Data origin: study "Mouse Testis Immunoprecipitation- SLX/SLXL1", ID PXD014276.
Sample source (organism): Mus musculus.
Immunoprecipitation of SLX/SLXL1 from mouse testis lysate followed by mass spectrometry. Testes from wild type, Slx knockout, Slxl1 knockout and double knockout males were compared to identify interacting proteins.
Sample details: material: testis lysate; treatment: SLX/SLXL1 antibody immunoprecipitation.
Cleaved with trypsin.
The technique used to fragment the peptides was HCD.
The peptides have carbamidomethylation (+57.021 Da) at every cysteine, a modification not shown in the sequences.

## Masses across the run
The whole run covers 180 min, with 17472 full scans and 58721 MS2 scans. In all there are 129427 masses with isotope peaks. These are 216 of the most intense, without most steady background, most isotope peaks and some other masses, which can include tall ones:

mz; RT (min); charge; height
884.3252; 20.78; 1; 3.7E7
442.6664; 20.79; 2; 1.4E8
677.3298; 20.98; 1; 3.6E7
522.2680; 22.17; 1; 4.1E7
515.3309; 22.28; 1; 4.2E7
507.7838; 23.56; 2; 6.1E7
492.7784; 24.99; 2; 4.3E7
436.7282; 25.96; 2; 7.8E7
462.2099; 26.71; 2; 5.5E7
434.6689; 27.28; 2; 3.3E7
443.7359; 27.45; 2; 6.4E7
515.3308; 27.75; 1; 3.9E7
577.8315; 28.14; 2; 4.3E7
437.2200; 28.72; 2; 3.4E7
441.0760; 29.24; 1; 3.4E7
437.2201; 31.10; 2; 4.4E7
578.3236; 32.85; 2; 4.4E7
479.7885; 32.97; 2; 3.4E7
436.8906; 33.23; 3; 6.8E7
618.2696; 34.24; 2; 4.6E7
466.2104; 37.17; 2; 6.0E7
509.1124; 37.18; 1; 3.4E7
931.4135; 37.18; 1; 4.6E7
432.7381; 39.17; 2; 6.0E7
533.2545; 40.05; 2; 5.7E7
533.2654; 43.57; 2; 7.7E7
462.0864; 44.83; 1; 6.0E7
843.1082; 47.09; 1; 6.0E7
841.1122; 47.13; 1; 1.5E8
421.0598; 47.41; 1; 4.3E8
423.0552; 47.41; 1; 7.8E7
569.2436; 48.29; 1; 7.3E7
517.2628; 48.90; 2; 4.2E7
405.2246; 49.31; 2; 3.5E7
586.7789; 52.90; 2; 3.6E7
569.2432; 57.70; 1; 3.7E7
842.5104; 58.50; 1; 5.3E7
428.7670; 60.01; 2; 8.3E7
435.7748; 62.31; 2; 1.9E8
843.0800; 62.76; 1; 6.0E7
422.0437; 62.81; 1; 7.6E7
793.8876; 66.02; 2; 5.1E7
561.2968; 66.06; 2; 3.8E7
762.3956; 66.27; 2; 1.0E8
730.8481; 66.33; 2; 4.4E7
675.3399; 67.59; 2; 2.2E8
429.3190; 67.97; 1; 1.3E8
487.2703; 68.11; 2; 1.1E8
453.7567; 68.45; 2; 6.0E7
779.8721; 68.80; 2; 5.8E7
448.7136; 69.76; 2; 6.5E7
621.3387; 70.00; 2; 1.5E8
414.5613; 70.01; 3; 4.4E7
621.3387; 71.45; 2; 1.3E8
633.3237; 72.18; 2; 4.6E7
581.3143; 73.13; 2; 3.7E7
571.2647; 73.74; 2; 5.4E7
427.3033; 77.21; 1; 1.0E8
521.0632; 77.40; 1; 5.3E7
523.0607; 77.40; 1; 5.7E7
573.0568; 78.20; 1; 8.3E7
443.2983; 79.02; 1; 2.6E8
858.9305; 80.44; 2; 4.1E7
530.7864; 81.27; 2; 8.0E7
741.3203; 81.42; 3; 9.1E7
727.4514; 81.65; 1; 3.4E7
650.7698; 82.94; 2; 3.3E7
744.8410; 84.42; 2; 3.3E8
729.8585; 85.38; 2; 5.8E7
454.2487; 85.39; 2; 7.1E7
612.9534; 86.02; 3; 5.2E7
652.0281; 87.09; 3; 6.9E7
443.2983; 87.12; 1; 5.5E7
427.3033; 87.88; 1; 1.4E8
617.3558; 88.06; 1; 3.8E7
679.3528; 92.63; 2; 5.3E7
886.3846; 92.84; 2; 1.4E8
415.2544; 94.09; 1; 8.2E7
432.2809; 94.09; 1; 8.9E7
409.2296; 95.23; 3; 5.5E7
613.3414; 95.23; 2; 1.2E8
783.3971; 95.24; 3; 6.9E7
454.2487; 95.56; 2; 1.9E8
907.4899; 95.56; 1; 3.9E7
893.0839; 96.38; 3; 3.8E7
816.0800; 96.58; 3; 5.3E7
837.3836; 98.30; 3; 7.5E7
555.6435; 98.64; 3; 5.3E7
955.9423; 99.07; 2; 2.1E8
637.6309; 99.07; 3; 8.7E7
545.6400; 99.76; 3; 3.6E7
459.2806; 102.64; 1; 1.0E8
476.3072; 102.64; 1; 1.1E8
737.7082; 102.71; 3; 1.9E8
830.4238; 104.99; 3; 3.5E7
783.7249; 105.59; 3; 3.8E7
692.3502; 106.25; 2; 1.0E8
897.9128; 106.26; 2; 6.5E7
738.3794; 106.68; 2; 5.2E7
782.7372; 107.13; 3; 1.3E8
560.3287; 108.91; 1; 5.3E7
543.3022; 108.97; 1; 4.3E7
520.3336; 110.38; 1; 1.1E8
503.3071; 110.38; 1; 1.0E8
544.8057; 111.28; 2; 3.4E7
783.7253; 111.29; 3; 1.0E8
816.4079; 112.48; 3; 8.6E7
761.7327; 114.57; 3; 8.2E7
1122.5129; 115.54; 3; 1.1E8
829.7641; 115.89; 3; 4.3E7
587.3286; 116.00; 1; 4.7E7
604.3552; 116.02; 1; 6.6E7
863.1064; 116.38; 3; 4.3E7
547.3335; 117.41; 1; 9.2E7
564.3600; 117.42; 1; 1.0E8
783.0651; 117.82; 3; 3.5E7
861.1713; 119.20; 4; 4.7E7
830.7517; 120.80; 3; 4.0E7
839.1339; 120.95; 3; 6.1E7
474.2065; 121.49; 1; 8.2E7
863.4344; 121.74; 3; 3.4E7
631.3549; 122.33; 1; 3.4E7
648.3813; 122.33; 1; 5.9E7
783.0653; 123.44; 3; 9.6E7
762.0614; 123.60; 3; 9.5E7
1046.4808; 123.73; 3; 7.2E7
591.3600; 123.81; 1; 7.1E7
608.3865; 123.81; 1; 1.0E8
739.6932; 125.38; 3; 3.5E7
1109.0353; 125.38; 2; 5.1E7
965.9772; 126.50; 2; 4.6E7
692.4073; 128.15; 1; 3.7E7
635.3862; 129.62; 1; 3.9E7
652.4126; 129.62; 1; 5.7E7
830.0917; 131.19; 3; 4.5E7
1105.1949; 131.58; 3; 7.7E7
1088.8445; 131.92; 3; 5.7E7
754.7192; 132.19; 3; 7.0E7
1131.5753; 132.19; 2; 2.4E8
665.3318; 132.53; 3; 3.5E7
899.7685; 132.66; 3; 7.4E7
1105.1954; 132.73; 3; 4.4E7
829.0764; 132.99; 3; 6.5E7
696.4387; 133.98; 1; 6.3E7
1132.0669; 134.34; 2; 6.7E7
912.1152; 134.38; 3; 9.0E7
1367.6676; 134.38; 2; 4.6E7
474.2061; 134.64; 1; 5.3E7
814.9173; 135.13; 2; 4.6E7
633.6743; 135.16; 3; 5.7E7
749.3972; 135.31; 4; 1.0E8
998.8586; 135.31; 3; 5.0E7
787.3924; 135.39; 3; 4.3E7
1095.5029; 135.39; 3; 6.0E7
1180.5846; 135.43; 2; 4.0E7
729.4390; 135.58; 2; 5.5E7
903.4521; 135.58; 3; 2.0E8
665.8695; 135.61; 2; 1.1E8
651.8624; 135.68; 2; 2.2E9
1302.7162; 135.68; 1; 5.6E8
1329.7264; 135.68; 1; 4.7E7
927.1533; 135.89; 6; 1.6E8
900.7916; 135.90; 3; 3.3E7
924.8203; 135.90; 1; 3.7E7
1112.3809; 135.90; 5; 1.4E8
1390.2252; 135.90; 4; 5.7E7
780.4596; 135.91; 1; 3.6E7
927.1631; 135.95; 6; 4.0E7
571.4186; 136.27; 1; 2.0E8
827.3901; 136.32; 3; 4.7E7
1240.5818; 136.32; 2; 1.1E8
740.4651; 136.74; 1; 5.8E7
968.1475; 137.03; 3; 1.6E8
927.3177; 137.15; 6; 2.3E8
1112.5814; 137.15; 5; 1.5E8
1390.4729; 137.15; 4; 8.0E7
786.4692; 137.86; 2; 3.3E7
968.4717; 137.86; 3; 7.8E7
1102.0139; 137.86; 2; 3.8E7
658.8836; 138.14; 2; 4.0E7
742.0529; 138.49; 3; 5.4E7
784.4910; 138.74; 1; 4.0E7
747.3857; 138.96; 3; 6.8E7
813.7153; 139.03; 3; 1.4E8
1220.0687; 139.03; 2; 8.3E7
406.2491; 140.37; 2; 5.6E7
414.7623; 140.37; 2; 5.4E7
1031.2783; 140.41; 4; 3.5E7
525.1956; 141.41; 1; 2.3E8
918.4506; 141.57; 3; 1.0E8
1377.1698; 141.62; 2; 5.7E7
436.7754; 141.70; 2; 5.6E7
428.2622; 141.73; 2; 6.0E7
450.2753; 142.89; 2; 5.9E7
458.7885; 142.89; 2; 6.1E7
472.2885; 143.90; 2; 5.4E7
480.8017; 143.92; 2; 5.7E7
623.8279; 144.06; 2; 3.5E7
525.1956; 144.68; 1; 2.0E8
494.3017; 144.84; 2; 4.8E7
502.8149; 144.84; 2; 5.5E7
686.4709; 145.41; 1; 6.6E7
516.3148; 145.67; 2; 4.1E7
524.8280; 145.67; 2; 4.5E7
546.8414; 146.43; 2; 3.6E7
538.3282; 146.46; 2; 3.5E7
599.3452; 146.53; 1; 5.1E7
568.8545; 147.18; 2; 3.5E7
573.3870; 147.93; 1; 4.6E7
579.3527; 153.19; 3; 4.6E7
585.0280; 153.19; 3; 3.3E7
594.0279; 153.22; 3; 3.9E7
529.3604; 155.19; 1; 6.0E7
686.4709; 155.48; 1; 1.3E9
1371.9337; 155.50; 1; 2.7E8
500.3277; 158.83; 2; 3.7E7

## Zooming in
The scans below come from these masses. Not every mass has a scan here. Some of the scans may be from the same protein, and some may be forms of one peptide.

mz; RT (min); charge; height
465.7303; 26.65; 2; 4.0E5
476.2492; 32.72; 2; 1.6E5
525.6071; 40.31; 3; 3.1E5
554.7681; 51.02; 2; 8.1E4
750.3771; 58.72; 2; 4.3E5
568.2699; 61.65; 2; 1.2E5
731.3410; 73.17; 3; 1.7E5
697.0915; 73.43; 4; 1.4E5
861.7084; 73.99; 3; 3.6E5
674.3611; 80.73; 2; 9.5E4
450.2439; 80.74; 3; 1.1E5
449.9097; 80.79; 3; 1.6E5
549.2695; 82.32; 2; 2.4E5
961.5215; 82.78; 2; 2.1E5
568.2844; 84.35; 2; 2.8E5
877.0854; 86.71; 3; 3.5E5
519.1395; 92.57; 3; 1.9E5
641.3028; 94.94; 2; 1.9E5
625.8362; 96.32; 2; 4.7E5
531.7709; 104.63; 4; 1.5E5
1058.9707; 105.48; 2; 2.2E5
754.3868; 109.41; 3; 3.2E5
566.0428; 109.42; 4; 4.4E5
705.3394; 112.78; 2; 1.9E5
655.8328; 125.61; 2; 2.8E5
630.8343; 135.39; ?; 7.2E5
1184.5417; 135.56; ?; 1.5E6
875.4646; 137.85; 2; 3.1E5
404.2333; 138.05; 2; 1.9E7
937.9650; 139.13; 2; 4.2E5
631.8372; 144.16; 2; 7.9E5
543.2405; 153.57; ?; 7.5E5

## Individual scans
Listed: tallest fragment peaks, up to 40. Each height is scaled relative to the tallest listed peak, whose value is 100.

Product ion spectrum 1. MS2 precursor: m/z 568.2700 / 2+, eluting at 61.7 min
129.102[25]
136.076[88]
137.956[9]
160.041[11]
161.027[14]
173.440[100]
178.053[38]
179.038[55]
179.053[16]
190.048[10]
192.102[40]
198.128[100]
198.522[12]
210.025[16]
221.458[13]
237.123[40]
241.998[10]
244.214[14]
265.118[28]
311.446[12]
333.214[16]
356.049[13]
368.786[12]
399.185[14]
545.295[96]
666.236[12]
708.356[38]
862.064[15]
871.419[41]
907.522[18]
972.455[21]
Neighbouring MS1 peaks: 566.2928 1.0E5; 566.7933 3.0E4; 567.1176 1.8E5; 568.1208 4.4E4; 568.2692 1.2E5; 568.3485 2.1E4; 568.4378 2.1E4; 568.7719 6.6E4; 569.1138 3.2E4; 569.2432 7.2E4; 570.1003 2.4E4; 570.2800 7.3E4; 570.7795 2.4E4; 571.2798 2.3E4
ID: YTYYPDSVK (prob. 0.99)
Source protein: ScFv B8E5 protein (scFv B8E5, Q6KB05)
Explained peaks: 129.102 y1-H2O, 136.076 Y immonium, 237.123 a2, 265.118 b2, 333.214 y3, 399.185 int. PDSV, 545.295 y5, 708.356 y6, 871.419 y7

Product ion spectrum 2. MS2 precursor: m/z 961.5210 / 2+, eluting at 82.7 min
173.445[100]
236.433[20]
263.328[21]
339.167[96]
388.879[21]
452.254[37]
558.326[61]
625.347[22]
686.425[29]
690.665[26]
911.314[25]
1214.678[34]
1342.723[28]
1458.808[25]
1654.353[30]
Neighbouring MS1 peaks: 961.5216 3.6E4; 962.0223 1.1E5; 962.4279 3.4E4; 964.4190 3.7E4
ID: [-17.0265]-QVQLQQSGGDLVKPGGSLK (prob. 0.90)
Source protein: ScFv B8E5 protein (scFv B8E5, Q6KB05)
Explained peaks: 339.167 b3, 452.254 b4, 558.326 y6, 686.425 y7, 1214.678 y13, 1342.723 y14

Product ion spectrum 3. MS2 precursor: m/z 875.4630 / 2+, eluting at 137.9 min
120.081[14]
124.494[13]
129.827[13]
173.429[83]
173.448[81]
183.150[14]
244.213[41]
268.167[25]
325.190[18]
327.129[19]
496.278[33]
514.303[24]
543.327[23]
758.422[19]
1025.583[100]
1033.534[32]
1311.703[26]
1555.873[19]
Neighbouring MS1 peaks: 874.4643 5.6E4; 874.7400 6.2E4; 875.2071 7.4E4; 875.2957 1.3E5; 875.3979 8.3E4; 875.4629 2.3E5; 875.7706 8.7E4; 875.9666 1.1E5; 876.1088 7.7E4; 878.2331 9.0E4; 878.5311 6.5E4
ID: NDPLGLDPGIMIPEIR (prob. 0.90)
Source protein: Modulator of apoptosis 1 (Moap1, Q9ERH6)
Explained peaks: 268.167 int. PLG, 327.129 b3, 496.278 int. PLGLD, 514.303 y4, 758.422 y6, 1025.583 y9

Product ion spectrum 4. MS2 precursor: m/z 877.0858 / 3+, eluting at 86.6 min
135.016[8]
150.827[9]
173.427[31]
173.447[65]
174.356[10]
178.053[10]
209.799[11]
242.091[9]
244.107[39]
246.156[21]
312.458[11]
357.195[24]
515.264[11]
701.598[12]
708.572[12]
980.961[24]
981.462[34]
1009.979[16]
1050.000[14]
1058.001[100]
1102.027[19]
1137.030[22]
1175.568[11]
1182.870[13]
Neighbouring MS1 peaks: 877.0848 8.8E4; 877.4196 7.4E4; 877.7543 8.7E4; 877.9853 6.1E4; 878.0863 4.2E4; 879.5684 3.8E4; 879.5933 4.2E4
ID: GWLASPGPGISQEEKEEEVGSTDAR (prob. 0.60) / anything else (prob. 0.40)
Source protein: Tubby-related protein 2 (Tulp2, P46686), if the peptide is right
Explained peaks: 244.107 b2, 246.156 y2, 357.195 b3, 515.264 b5, 980.961 y18^2+, 981.462 y18^2+ isotope, 1058.001 y20^2+, 1137.030 y22^2+

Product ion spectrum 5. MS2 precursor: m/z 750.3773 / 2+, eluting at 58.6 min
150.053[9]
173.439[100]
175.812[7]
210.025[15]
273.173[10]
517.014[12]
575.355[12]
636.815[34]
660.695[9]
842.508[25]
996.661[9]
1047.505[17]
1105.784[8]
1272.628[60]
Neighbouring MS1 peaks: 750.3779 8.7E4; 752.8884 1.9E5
ID: VQPQNDQDSILSR (prob. 0.90)
Source protein: Tubby-related protein 2 (Tulp2, P46686)
Explained peaks: 575.355 y5, 636.815 y11^2+, 1047.505 y9, 1272.628 y11

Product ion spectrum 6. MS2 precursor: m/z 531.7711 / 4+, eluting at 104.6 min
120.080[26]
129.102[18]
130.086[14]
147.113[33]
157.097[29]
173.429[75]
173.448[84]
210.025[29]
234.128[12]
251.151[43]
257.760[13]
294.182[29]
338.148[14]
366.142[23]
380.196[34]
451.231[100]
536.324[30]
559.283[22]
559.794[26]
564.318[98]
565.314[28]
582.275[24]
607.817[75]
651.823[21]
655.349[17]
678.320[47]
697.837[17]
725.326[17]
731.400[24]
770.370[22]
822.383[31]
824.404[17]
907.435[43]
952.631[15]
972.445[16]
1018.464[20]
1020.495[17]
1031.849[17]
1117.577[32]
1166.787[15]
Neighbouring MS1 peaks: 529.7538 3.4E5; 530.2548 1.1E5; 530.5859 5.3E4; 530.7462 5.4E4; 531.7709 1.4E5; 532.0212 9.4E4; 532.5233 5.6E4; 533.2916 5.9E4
ID: IHEAIMQSPPIHDFDVFK (prob. 0.99)
Source protein: Damage-control phosphatase ARMT1 (Armt1, A6H630)
Explained peaks: 120.080 F immonium, 129.102 y1-H2O, 130.086 y1-NH3, 147.113 y1, 251.151 b2, 294.182 y2, 338.148 int. HEA, 380.196 b3, 451.231 b4, 536.324 a5, 559.283 y9^2+, 564.318 b5, 607.817 y10^2+, 655.349 y5, 725.326 int. PIHDFD, 770.370 y6, 907.435 y7, 1117.577 y9

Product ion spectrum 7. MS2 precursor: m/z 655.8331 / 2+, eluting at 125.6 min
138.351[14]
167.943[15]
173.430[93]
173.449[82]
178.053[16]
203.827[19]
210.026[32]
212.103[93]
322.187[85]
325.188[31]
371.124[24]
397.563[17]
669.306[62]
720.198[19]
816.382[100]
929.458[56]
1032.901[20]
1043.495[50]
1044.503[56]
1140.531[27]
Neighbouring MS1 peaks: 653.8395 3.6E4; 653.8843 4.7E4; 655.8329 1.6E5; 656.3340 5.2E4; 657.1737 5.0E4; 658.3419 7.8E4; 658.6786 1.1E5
ID: VAPNIFTMDFR (prob. 0.99)
Source protein: Tubby-related protein 2 (Tulp2, P46686)
Explained peaks: 212.103 int. PN, 322.187 y2, 325.188 int. PNI, 669.306 y5, 816.382 y6, 929.458 y7, 1043.495 y8, 1044.503 y8 isotope, 1140.531 y9

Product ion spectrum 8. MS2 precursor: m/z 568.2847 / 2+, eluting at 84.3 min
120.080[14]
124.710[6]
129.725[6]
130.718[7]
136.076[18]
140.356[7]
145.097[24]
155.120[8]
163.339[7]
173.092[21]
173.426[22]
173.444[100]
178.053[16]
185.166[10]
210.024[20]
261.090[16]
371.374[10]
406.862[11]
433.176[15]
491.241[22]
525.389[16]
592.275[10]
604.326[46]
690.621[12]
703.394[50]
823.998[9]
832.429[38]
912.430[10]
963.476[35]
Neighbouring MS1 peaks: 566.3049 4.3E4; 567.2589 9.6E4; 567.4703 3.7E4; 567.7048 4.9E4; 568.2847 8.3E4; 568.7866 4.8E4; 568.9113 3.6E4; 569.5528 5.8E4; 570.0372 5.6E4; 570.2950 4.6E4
ID: TAMEVLMQGR (prob. 0.99)
Source protein: Clusterin-associated protein 1 (Cluap1, Q8R3P7)
Explained peaks: 145.097 a2, 173.092 b2, 261.090 int. ME, 433.176 b4, 491.241 y4, 604.326 y5, 703.394 y6, 832.429 y7, 963.476 y8

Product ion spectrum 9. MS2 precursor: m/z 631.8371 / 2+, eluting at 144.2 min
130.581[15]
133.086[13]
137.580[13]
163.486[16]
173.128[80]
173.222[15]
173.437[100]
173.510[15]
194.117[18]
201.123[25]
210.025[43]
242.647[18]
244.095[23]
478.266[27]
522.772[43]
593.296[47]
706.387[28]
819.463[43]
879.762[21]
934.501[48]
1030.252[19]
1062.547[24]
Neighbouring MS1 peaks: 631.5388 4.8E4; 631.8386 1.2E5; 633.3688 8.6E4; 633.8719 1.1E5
ID: SLQDLIDSLMK (prob. 0.99)
Source protein: Testis expressed gene 21 (Tex21, Q9R0U9)
Explained peaks: 173.128 a2, 201.123 b2, 478.266 y4, 522.772 y9-H2O^2+, 593.296 y5, 706.387 y6, 819.463 y7, 1062.547 y9

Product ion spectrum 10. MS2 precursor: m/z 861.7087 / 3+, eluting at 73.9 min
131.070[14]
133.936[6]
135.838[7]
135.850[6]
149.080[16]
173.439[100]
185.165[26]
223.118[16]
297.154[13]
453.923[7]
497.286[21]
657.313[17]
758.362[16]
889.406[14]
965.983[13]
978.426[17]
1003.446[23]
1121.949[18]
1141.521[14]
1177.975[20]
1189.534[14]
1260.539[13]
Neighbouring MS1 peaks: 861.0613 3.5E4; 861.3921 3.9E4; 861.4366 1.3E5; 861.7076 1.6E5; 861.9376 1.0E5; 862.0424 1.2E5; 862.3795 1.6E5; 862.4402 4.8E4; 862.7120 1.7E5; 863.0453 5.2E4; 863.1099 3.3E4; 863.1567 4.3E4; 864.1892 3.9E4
ID: VLQGDDGDASNHNAWNMTCPQPR (prob. 0.90)
Source protein: Tubby-related protein 2 (Tulp2, P46686)
Explained peaks: 185.165 a2, 497.286 y4, 657.313 y5, 758.362 y6, 889.406 y7, 978.426 y17^2+, 1003.446 y8, 1121.949 y20^2+, 1189.534 y9, 1260.539 y10

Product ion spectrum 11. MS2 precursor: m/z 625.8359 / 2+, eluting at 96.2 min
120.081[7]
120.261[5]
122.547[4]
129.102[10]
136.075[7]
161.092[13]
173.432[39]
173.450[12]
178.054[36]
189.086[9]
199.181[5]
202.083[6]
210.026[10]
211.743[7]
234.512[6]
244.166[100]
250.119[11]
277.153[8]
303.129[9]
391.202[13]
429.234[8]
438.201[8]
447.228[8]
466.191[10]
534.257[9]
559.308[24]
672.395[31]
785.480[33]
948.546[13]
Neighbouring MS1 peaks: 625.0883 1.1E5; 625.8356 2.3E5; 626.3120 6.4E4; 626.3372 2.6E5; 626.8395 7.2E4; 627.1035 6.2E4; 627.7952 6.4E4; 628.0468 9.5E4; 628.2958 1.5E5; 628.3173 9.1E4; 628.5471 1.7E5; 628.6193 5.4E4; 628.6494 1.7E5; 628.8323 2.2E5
ID: TSNYLISLDPK (prob. 0.99)
Source protein: Tubby-related protein 2 (Tulp2, P46686)
Explained peaks: 129.102 y1-H2O, 136.075 Y immonium, 161.092 a2, 189.086 b2, 202.083 int. SN, 244.166 y2, 277.153 int. YL, 303.129 b3, 429.234 int. ISLD, 438.201 a4, 466.191 b4, 559.308 y5, 672.395 y6, 785.480 y7, 948.546 y8

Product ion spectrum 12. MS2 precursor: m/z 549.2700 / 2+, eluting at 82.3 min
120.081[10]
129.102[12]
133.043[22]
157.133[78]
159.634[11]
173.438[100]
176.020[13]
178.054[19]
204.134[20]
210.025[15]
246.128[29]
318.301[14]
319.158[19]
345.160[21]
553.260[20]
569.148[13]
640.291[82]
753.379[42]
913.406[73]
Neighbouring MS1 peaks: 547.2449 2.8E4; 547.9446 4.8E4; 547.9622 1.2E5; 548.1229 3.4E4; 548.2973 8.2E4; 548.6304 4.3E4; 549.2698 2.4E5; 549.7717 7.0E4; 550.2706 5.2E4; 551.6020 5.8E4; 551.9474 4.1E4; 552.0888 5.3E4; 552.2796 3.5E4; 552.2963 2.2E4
ID: AICLSSFDGK (prob. 0.99)
Source protein: Tubby-related protein 2 (Tulp2, P46686)
Explained peaks: 120.081 F immonium, 129.102 y1-H2O, 133.043 C(cam) immonium, 157.133 a2, 204.134 y2, 319.158 y3, 345.160 b3, 553.260 y5, 640.291 y6, 753.379 y7, 913.406 y8

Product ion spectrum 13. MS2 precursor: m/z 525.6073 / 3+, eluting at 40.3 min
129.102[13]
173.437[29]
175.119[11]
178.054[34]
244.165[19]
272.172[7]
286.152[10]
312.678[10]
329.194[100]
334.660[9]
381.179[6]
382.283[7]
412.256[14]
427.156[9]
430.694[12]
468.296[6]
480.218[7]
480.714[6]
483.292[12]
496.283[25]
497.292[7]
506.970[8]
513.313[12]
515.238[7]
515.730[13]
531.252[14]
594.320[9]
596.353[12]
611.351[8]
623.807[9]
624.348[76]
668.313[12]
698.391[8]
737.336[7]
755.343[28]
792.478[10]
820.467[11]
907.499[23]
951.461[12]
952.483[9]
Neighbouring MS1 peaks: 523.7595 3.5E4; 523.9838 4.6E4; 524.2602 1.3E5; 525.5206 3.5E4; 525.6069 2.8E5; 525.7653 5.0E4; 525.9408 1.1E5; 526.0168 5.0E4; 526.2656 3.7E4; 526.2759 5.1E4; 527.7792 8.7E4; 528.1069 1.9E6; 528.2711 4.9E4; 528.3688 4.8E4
ID: [+42.0106]-SRPLQPVSHSDPGR (prob. 0.99)
Source protein: Testis expressed gene 21 (Tex21, Q9R0U9)
Explained peaks: 175.119 y1, 286.152 b2, 312.678 b5^2+, 329.194 y3, 334.660 y6^2+, 427.156 int. SHSD, 468.296 a4, 496.283 b4, 531.252 y5, 596.353 a5, 623.807 b11^2+, 624.348 b5, 668.313 y6, 737.336 y7-H2O, 755.343 y7, 792.478 a7, 820.467 b7, 907.499 b8, 951.461 y9

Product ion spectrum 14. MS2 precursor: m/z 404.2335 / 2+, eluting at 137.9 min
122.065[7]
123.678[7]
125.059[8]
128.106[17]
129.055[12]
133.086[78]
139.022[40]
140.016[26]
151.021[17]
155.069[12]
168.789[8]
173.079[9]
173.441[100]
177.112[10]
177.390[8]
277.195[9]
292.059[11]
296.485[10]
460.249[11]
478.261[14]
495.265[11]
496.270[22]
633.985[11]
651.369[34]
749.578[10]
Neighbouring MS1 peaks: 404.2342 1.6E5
ID: none found

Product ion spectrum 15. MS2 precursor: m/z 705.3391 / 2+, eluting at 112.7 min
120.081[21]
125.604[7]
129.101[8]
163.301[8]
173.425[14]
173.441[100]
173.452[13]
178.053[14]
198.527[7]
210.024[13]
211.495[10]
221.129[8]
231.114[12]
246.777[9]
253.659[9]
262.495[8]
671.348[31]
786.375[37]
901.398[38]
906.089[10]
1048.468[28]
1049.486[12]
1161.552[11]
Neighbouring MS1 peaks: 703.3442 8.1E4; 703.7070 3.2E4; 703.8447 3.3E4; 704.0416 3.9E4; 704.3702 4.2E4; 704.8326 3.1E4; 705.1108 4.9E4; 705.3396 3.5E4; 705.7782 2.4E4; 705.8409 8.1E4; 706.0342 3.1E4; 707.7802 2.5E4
ID: FTIFDN[+0.9840]GVNPER (prob. 0.90)
Source protein: Tubby-related protein 2 (Tulp2, P46686)
Explained peaks: 120.081 F immonium, 221.129 a2, 231.114 b2-H2O, 671.348 y6, 786.375 y7, 901.398 y8, 1048.468 y9, 1161.552 y10

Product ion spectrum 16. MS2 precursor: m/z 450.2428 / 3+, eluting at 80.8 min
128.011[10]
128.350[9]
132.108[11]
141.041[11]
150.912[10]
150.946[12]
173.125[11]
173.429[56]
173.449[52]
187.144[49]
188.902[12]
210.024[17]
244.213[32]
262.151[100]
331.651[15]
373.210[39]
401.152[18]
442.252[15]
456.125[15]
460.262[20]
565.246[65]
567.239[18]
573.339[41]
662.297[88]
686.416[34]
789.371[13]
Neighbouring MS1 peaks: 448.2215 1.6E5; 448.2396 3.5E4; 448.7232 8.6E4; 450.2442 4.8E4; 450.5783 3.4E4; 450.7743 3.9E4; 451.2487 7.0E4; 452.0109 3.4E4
ID: KMTVILPGMDSR via the M+1 peak (prob. 0.90)
Source protein: Tubby-related protein 2 (Tulp2, P46686)
Explained peaks: 262.151 y2, 331.651 y6^2+, 401.152 int. PGMD, 442.252 b4-H2O, 460.262 b4, 565.246 y5, 573.339 b5, 662.297 y6

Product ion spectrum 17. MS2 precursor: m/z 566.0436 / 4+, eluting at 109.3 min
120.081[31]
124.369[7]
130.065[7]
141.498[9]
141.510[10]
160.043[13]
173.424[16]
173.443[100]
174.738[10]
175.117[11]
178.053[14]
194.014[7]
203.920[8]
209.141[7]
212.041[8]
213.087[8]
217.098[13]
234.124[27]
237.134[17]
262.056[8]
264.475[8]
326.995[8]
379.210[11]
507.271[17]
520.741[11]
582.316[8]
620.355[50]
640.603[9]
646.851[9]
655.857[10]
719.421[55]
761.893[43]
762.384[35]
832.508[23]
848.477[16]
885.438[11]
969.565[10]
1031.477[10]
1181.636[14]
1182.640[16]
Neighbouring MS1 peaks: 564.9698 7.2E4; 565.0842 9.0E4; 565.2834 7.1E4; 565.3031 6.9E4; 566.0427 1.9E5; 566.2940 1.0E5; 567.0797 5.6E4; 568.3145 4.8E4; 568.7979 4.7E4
ID: NFQIVHPDEPDHLVLQFGR (prob. 0.99)
Source protein: Tubby-related protein 2 (Tulp2, P46686)
Explained peaks: 120.081 F immonium, 175.117 y1, 209.141 int. VH-CO, 213.087 int. PD, 234.124 a2, 237.134 int. VH, 379.210 y3, 507.271 y4, 582.316 y10-H2O^2+, 620.355 y5, 646.851 y11-H2O^2+, 655.857 y11^2+, 719.421 y6, 761.893 y13^2+, 832.508 y7, 969.565 y8, 1181.636 y10, 1182.640 y10 isotope

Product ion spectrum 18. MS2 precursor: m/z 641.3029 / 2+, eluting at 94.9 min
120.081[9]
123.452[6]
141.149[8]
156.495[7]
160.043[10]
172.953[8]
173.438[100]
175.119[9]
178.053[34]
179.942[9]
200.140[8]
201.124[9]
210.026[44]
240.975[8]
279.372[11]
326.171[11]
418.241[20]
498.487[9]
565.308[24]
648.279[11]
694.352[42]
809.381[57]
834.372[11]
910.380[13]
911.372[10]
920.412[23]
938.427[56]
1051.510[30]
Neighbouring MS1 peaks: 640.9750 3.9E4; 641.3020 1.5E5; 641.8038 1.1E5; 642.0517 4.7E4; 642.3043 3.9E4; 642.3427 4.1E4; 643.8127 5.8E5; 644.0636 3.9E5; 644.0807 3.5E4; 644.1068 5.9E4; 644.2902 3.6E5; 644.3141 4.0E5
ID: ETLEDEFSGVR (prob. 0.99)
Source protein: Tubby-related protein 2 (Tulp2, P46686)
Explained peaks: 120.081 F immonium, 175.119 y1, 326.171 b3-H2O, 418.241 y4, 565.308 y5, 694.352 y6, 809.381 y7, 920.412 y8-H2O, 938.427 y8, 1051.510 y9

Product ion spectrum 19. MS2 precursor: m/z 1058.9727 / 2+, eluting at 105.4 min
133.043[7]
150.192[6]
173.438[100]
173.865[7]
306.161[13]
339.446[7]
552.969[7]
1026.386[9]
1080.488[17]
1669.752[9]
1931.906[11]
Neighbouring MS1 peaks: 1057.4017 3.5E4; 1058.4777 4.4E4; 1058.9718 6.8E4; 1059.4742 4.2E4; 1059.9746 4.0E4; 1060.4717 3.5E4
ID: SSCISSTTNVTDLCGLDMR (prob. 0.60) / anything else (prob. 0.40)
Source protein: Isoform 2 of Leucine-rich repeat-containing protein 49 (Lrrc49, Q91YK0-2) (or a close relative), if the peptide is right
Explained peaks: 133.043 C(cam) immonium, 306.161 y2, 1080.488 y9, 1669.752 y15

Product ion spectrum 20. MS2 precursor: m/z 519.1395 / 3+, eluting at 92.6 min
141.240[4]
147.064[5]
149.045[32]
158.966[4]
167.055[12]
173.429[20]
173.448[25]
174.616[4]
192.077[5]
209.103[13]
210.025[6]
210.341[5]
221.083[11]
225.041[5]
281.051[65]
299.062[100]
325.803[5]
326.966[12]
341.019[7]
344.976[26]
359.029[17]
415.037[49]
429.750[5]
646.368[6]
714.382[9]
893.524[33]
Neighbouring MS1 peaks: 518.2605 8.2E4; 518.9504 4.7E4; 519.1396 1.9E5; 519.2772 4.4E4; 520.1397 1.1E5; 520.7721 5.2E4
ID: unassigned

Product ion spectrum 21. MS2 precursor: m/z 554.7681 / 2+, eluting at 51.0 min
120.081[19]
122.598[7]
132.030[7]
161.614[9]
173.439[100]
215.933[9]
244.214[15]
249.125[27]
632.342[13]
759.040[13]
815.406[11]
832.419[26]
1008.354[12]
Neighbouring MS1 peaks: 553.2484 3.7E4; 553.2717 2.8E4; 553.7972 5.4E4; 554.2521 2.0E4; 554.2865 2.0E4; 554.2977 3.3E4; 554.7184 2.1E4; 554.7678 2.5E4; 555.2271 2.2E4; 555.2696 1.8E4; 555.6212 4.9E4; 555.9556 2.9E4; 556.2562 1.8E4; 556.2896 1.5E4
ID: FEEAENTLR (prob. 0.90)
Source protein: Clusterin-associated protein 1 (Cluap1, Q8R3P7)
Explained peaks: 120.081 F immonium, 249.125 a2, 632.342 y5, 832.419 y7

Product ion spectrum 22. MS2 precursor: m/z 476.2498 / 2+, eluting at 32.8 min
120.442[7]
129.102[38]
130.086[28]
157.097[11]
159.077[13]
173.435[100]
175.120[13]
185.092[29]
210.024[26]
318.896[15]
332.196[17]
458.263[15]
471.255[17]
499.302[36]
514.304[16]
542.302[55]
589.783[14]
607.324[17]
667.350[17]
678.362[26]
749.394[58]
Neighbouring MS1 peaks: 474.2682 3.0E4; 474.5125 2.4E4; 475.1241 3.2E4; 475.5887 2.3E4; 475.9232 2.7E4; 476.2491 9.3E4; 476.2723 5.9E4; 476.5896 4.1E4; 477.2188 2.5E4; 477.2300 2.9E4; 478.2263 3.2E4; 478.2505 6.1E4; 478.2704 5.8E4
ID: TTAAFQQGK (prob. 0.95)
Source protein: U1 small nuclear ribonucleoprotein C (Snrpc, Q62241)
Explained peaks: 129.102 y1-H2O, 130.086 y1-NH3, 185.092 b2-H2O, 332.196 y3, 607.324 y5, 678.362 y6, 749.394 y7

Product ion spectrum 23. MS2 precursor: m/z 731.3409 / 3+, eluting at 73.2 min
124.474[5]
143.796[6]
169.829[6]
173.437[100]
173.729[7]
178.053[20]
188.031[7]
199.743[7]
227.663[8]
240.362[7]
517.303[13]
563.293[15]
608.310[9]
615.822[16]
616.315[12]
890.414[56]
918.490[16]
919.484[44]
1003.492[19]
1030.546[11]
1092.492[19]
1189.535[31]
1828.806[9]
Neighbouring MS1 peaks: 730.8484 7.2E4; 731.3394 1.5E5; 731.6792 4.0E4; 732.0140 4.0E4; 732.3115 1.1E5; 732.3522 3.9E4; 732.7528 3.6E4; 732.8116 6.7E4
ID: RYEPQTDIPSDIETEQDR (prob. 0.60) / anything else (prob. 0.40)
Source protein: Clusterin-associated protein 1 (Cluap1, Q8R3P7), if the peptide is right
Explained peaks: 890.414 b7, 1003.492 b8, 1092.492 y9, 1189.535 y10

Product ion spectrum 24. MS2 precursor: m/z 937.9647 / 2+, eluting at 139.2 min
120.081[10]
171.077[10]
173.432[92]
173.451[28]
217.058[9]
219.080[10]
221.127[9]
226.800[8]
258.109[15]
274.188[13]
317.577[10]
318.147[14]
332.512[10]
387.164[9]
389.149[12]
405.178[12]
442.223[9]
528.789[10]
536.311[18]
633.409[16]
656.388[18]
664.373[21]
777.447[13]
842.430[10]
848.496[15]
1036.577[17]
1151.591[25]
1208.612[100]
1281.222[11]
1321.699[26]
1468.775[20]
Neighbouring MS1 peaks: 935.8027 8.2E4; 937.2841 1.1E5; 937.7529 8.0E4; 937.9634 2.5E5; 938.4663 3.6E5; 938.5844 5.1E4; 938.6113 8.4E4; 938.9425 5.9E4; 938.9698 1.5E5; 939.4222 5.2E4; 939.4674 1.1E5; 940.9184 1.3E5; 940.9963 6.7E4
ID: MSSTFIGN[+0.9840]STAIQELFK (prob. 0.98)
Source protein: Tubulin beta-3 chain (Tubb3, Q9ERD7)
Explained peaks: 120.081 F immonium, 219.080 b2, 258.109 int. QE, 389.149 b4-H2O, 536.311 y4, 664.373 y5, 777.447 y6, 848.496 y7, 1036.577 y9, 1151.591 y10, 1208.612 y11, 1321.699 y12, 1468.775 y13

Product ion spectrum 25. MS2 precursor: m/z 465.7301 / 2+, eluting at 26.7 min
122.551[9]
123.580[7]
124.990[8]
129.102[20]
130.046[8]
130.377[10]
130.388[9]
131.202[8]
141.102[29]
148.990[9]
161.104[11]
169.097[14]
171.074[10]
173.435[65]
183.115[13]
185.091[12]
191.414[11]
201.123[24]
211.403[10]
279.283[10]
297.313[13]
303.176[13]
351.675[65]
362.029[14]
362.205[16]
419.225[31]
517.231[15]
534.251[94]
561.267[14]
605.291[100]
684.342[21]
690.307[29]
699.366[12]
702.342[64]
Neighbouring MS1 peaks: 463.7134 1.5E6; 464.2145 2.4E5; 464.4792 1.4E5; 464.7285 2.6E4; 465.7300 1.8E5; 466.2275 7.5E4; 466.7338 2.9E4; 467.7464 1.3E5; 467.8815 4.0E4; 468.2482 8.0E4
ID: IDPAN[+0.9840]GNTK (prob. 0.98)
Source protein: IgM heavy chain variable region (K7U5T7)
Explained peaks: 129.102 y1-H2O, 141.102 int. PA-CO, 169.097 int. PA, 201.123 a2, 351.675 y7^2+, 362.205 y3, 419.225 y4, 517.231 y5-NH3, 534.251 y5, 605.291 y6, 702.342 y7

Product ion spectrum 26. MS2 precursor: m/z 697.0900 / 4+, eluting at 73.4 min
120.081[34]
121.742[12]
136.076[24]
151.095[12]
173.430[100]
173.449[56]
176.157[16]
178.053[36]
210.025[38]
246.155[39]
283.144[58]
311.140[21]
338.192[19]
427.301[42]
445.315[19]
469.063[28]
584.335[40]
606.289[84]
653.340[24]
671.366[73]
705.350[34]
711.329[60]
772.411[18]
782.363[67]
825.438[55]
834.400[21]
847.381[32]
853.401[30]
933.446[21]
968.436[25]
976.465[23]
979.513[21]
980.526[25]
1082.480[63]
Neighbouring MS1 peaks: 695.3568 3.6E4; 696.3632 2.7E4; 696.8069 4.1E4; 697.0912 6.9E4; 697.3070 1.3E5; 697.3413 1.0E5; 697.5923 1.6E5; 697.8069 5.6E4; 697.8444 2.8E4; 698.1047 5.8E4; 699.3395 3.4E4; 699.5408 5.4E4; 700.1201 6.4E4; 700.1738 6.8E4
ID: RGWLASPGPGISQEEKEEEVGSTDAR (prob. 0.90)
Source protein: Tubby-related protein 2 (Tulp2, P46686)
Explained peaks: 246.155 y2, 584.335 b5, 606.289 y6, 653.340 b6-H2O, 671.366 b6, 705.350 y7, 825.438 b8, 834.400 y8, 847.381 y15^2+, 976.465 b18^2+, 979.513 b10

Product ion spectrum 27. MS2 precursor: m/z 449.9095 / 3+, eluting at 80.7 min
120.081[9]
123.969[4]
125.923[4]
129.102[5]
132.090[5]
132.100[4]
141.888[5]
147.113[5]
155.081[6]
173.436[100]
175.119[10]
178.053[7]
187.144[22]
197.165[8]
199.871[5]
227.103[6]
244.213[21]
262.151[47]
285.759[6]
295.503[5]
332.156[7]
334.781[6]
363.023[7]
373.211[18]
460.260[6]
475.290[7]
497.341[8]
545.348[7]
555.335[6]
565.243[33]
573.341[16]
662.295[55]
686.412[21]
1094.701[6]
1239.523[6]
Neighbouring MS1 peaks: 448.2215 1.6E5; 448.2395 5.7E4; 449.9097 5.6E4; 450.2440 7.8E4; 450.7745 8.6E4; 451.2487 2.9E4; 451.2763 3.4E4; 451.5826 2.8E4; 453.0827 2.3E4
ID: KMTVILPGMDSR (prob. 0.99)
Source protein: Tubby-related protein 2 (Tulp2, P46686)
Explained peaks: 175.119 y1, 262.151 y2, 460.260 b4, 545.348 a5, 555.335 b5-H2O, 565.243 y5, 573.341 b5, 662.295 y6

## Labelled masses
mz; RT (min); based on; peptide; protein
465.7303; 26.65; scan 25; IDPAN[+0.9840]GNTK; IgM heavy chain variable region (K7U5T7)
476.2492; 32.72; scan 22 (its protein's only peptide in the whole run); TTAAFQQGK; Snrpc (rests on one peptide)
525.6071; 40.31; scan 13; [+42.0106]-SRPLQPVSHSDPGR; Tex21
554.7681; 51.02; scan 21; FEEAENTLR; Cluap1
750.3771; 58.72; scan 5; VQPQNDQDSILSR; Tulp2
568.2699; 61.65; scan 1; YTYYPDSVK; scFv B8E5
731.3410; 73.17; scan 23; RYEPQTDIPSDIETEQDR (uncertain); Cluap1, if the peptide is right
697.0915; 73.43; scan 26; RGWLASPGPGISQEEKEEEVGSTDAR; Tulp2
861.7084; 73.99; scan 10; VLQGDDGDASNHNAWNMTCPQPR; Tulp2
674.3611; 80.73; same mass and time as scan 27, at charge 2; KMTVILPGMDSR; Tulp2
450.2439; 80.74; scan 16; KMTVILPGMDSR via the M+1 peak; Tulp2
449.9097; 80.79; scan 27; KMTVILPGMDSR; Tulp2
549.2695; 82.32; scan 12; AICLSSFDGK; Tulp2
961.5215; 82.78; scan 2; [-17.0265]-QVQLQQSGGDLVKPGGSLK; scFv B8E5
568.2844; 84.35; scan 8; TAMEVLMQGR; Cluap1
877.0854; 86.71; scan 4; GWLASPGPGISQEEKEEEVGSTDAR (uncertain); Tulp2, if the peptide is right
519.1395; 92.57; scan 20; no label; -
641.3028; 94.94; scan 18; ETLEDEFSGVR; Tulp2
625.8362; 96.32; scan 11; TSNYLISLDPK; Tulp2
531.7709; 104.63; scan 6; IHEAIMQSPPIHDFDVFK; Armt1
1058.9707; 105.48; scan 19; SSCISSTTNVTDLCGLDMR (uncertain); Lrrc49 (or a close relative), if the peptide is right
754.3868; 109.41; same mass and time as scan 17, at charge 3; NFQIVHPDEPDHLVLQFGR; Tulp2
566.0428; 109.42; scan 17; NFQIVHPDEPDHLVLQFGR; Tulp2
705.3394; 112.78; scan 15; FTIFDN[+0.9840]GVNPER; Tulp2
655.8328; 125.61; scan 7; VAPNIFTMDFR; Tulp2
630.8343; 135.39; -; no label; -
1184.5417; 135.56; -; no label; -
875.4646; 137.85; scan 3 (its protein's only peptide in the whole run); NDPLGLDPGIMIPEIR; Moap1 (rests on one peptide)
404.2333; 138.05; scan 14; no label; -
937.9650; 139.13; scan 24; MSSTFIGN[+0.9840]STAIQELFK; Tubb3
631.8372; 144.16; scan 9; SLQDLIDSLMK; Tex21
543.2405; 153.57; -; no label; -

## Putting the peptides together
- Scans 1 and 2: 2 peptides of ScFv B8E5 protein (scFv B8E5, Q6KB05). These scans cover residues 1-19 and 57-65 of its 255 residues.
- Scans 5, 7, 10, 11, 12, 15, 16, 17, 18, 26 and 27: 10 peptides of Tubby-related protein 2 (Tulp2, P46686). These scans cover residues 23-33, 181-206, 276-298, 366-376, 398-409, 440-451, 457-469, 510-539 and 549-558 of its 562 residues. Scan 4 may belong here too.
- Scans 8 and 21: 2 peptides of Clusterin-associated protein 1 (Cluap1, Q8R3P7). These scans cover residues 284-292 and 338-347 of its 413 residues. Scan 23 may belong here too.
- Scans 9 and 13: 2 peptides of Testis expressed gene 21 (Tex21, Q9R0U9). These scans cover residues 2-15 and 134-144 of its 575 residues.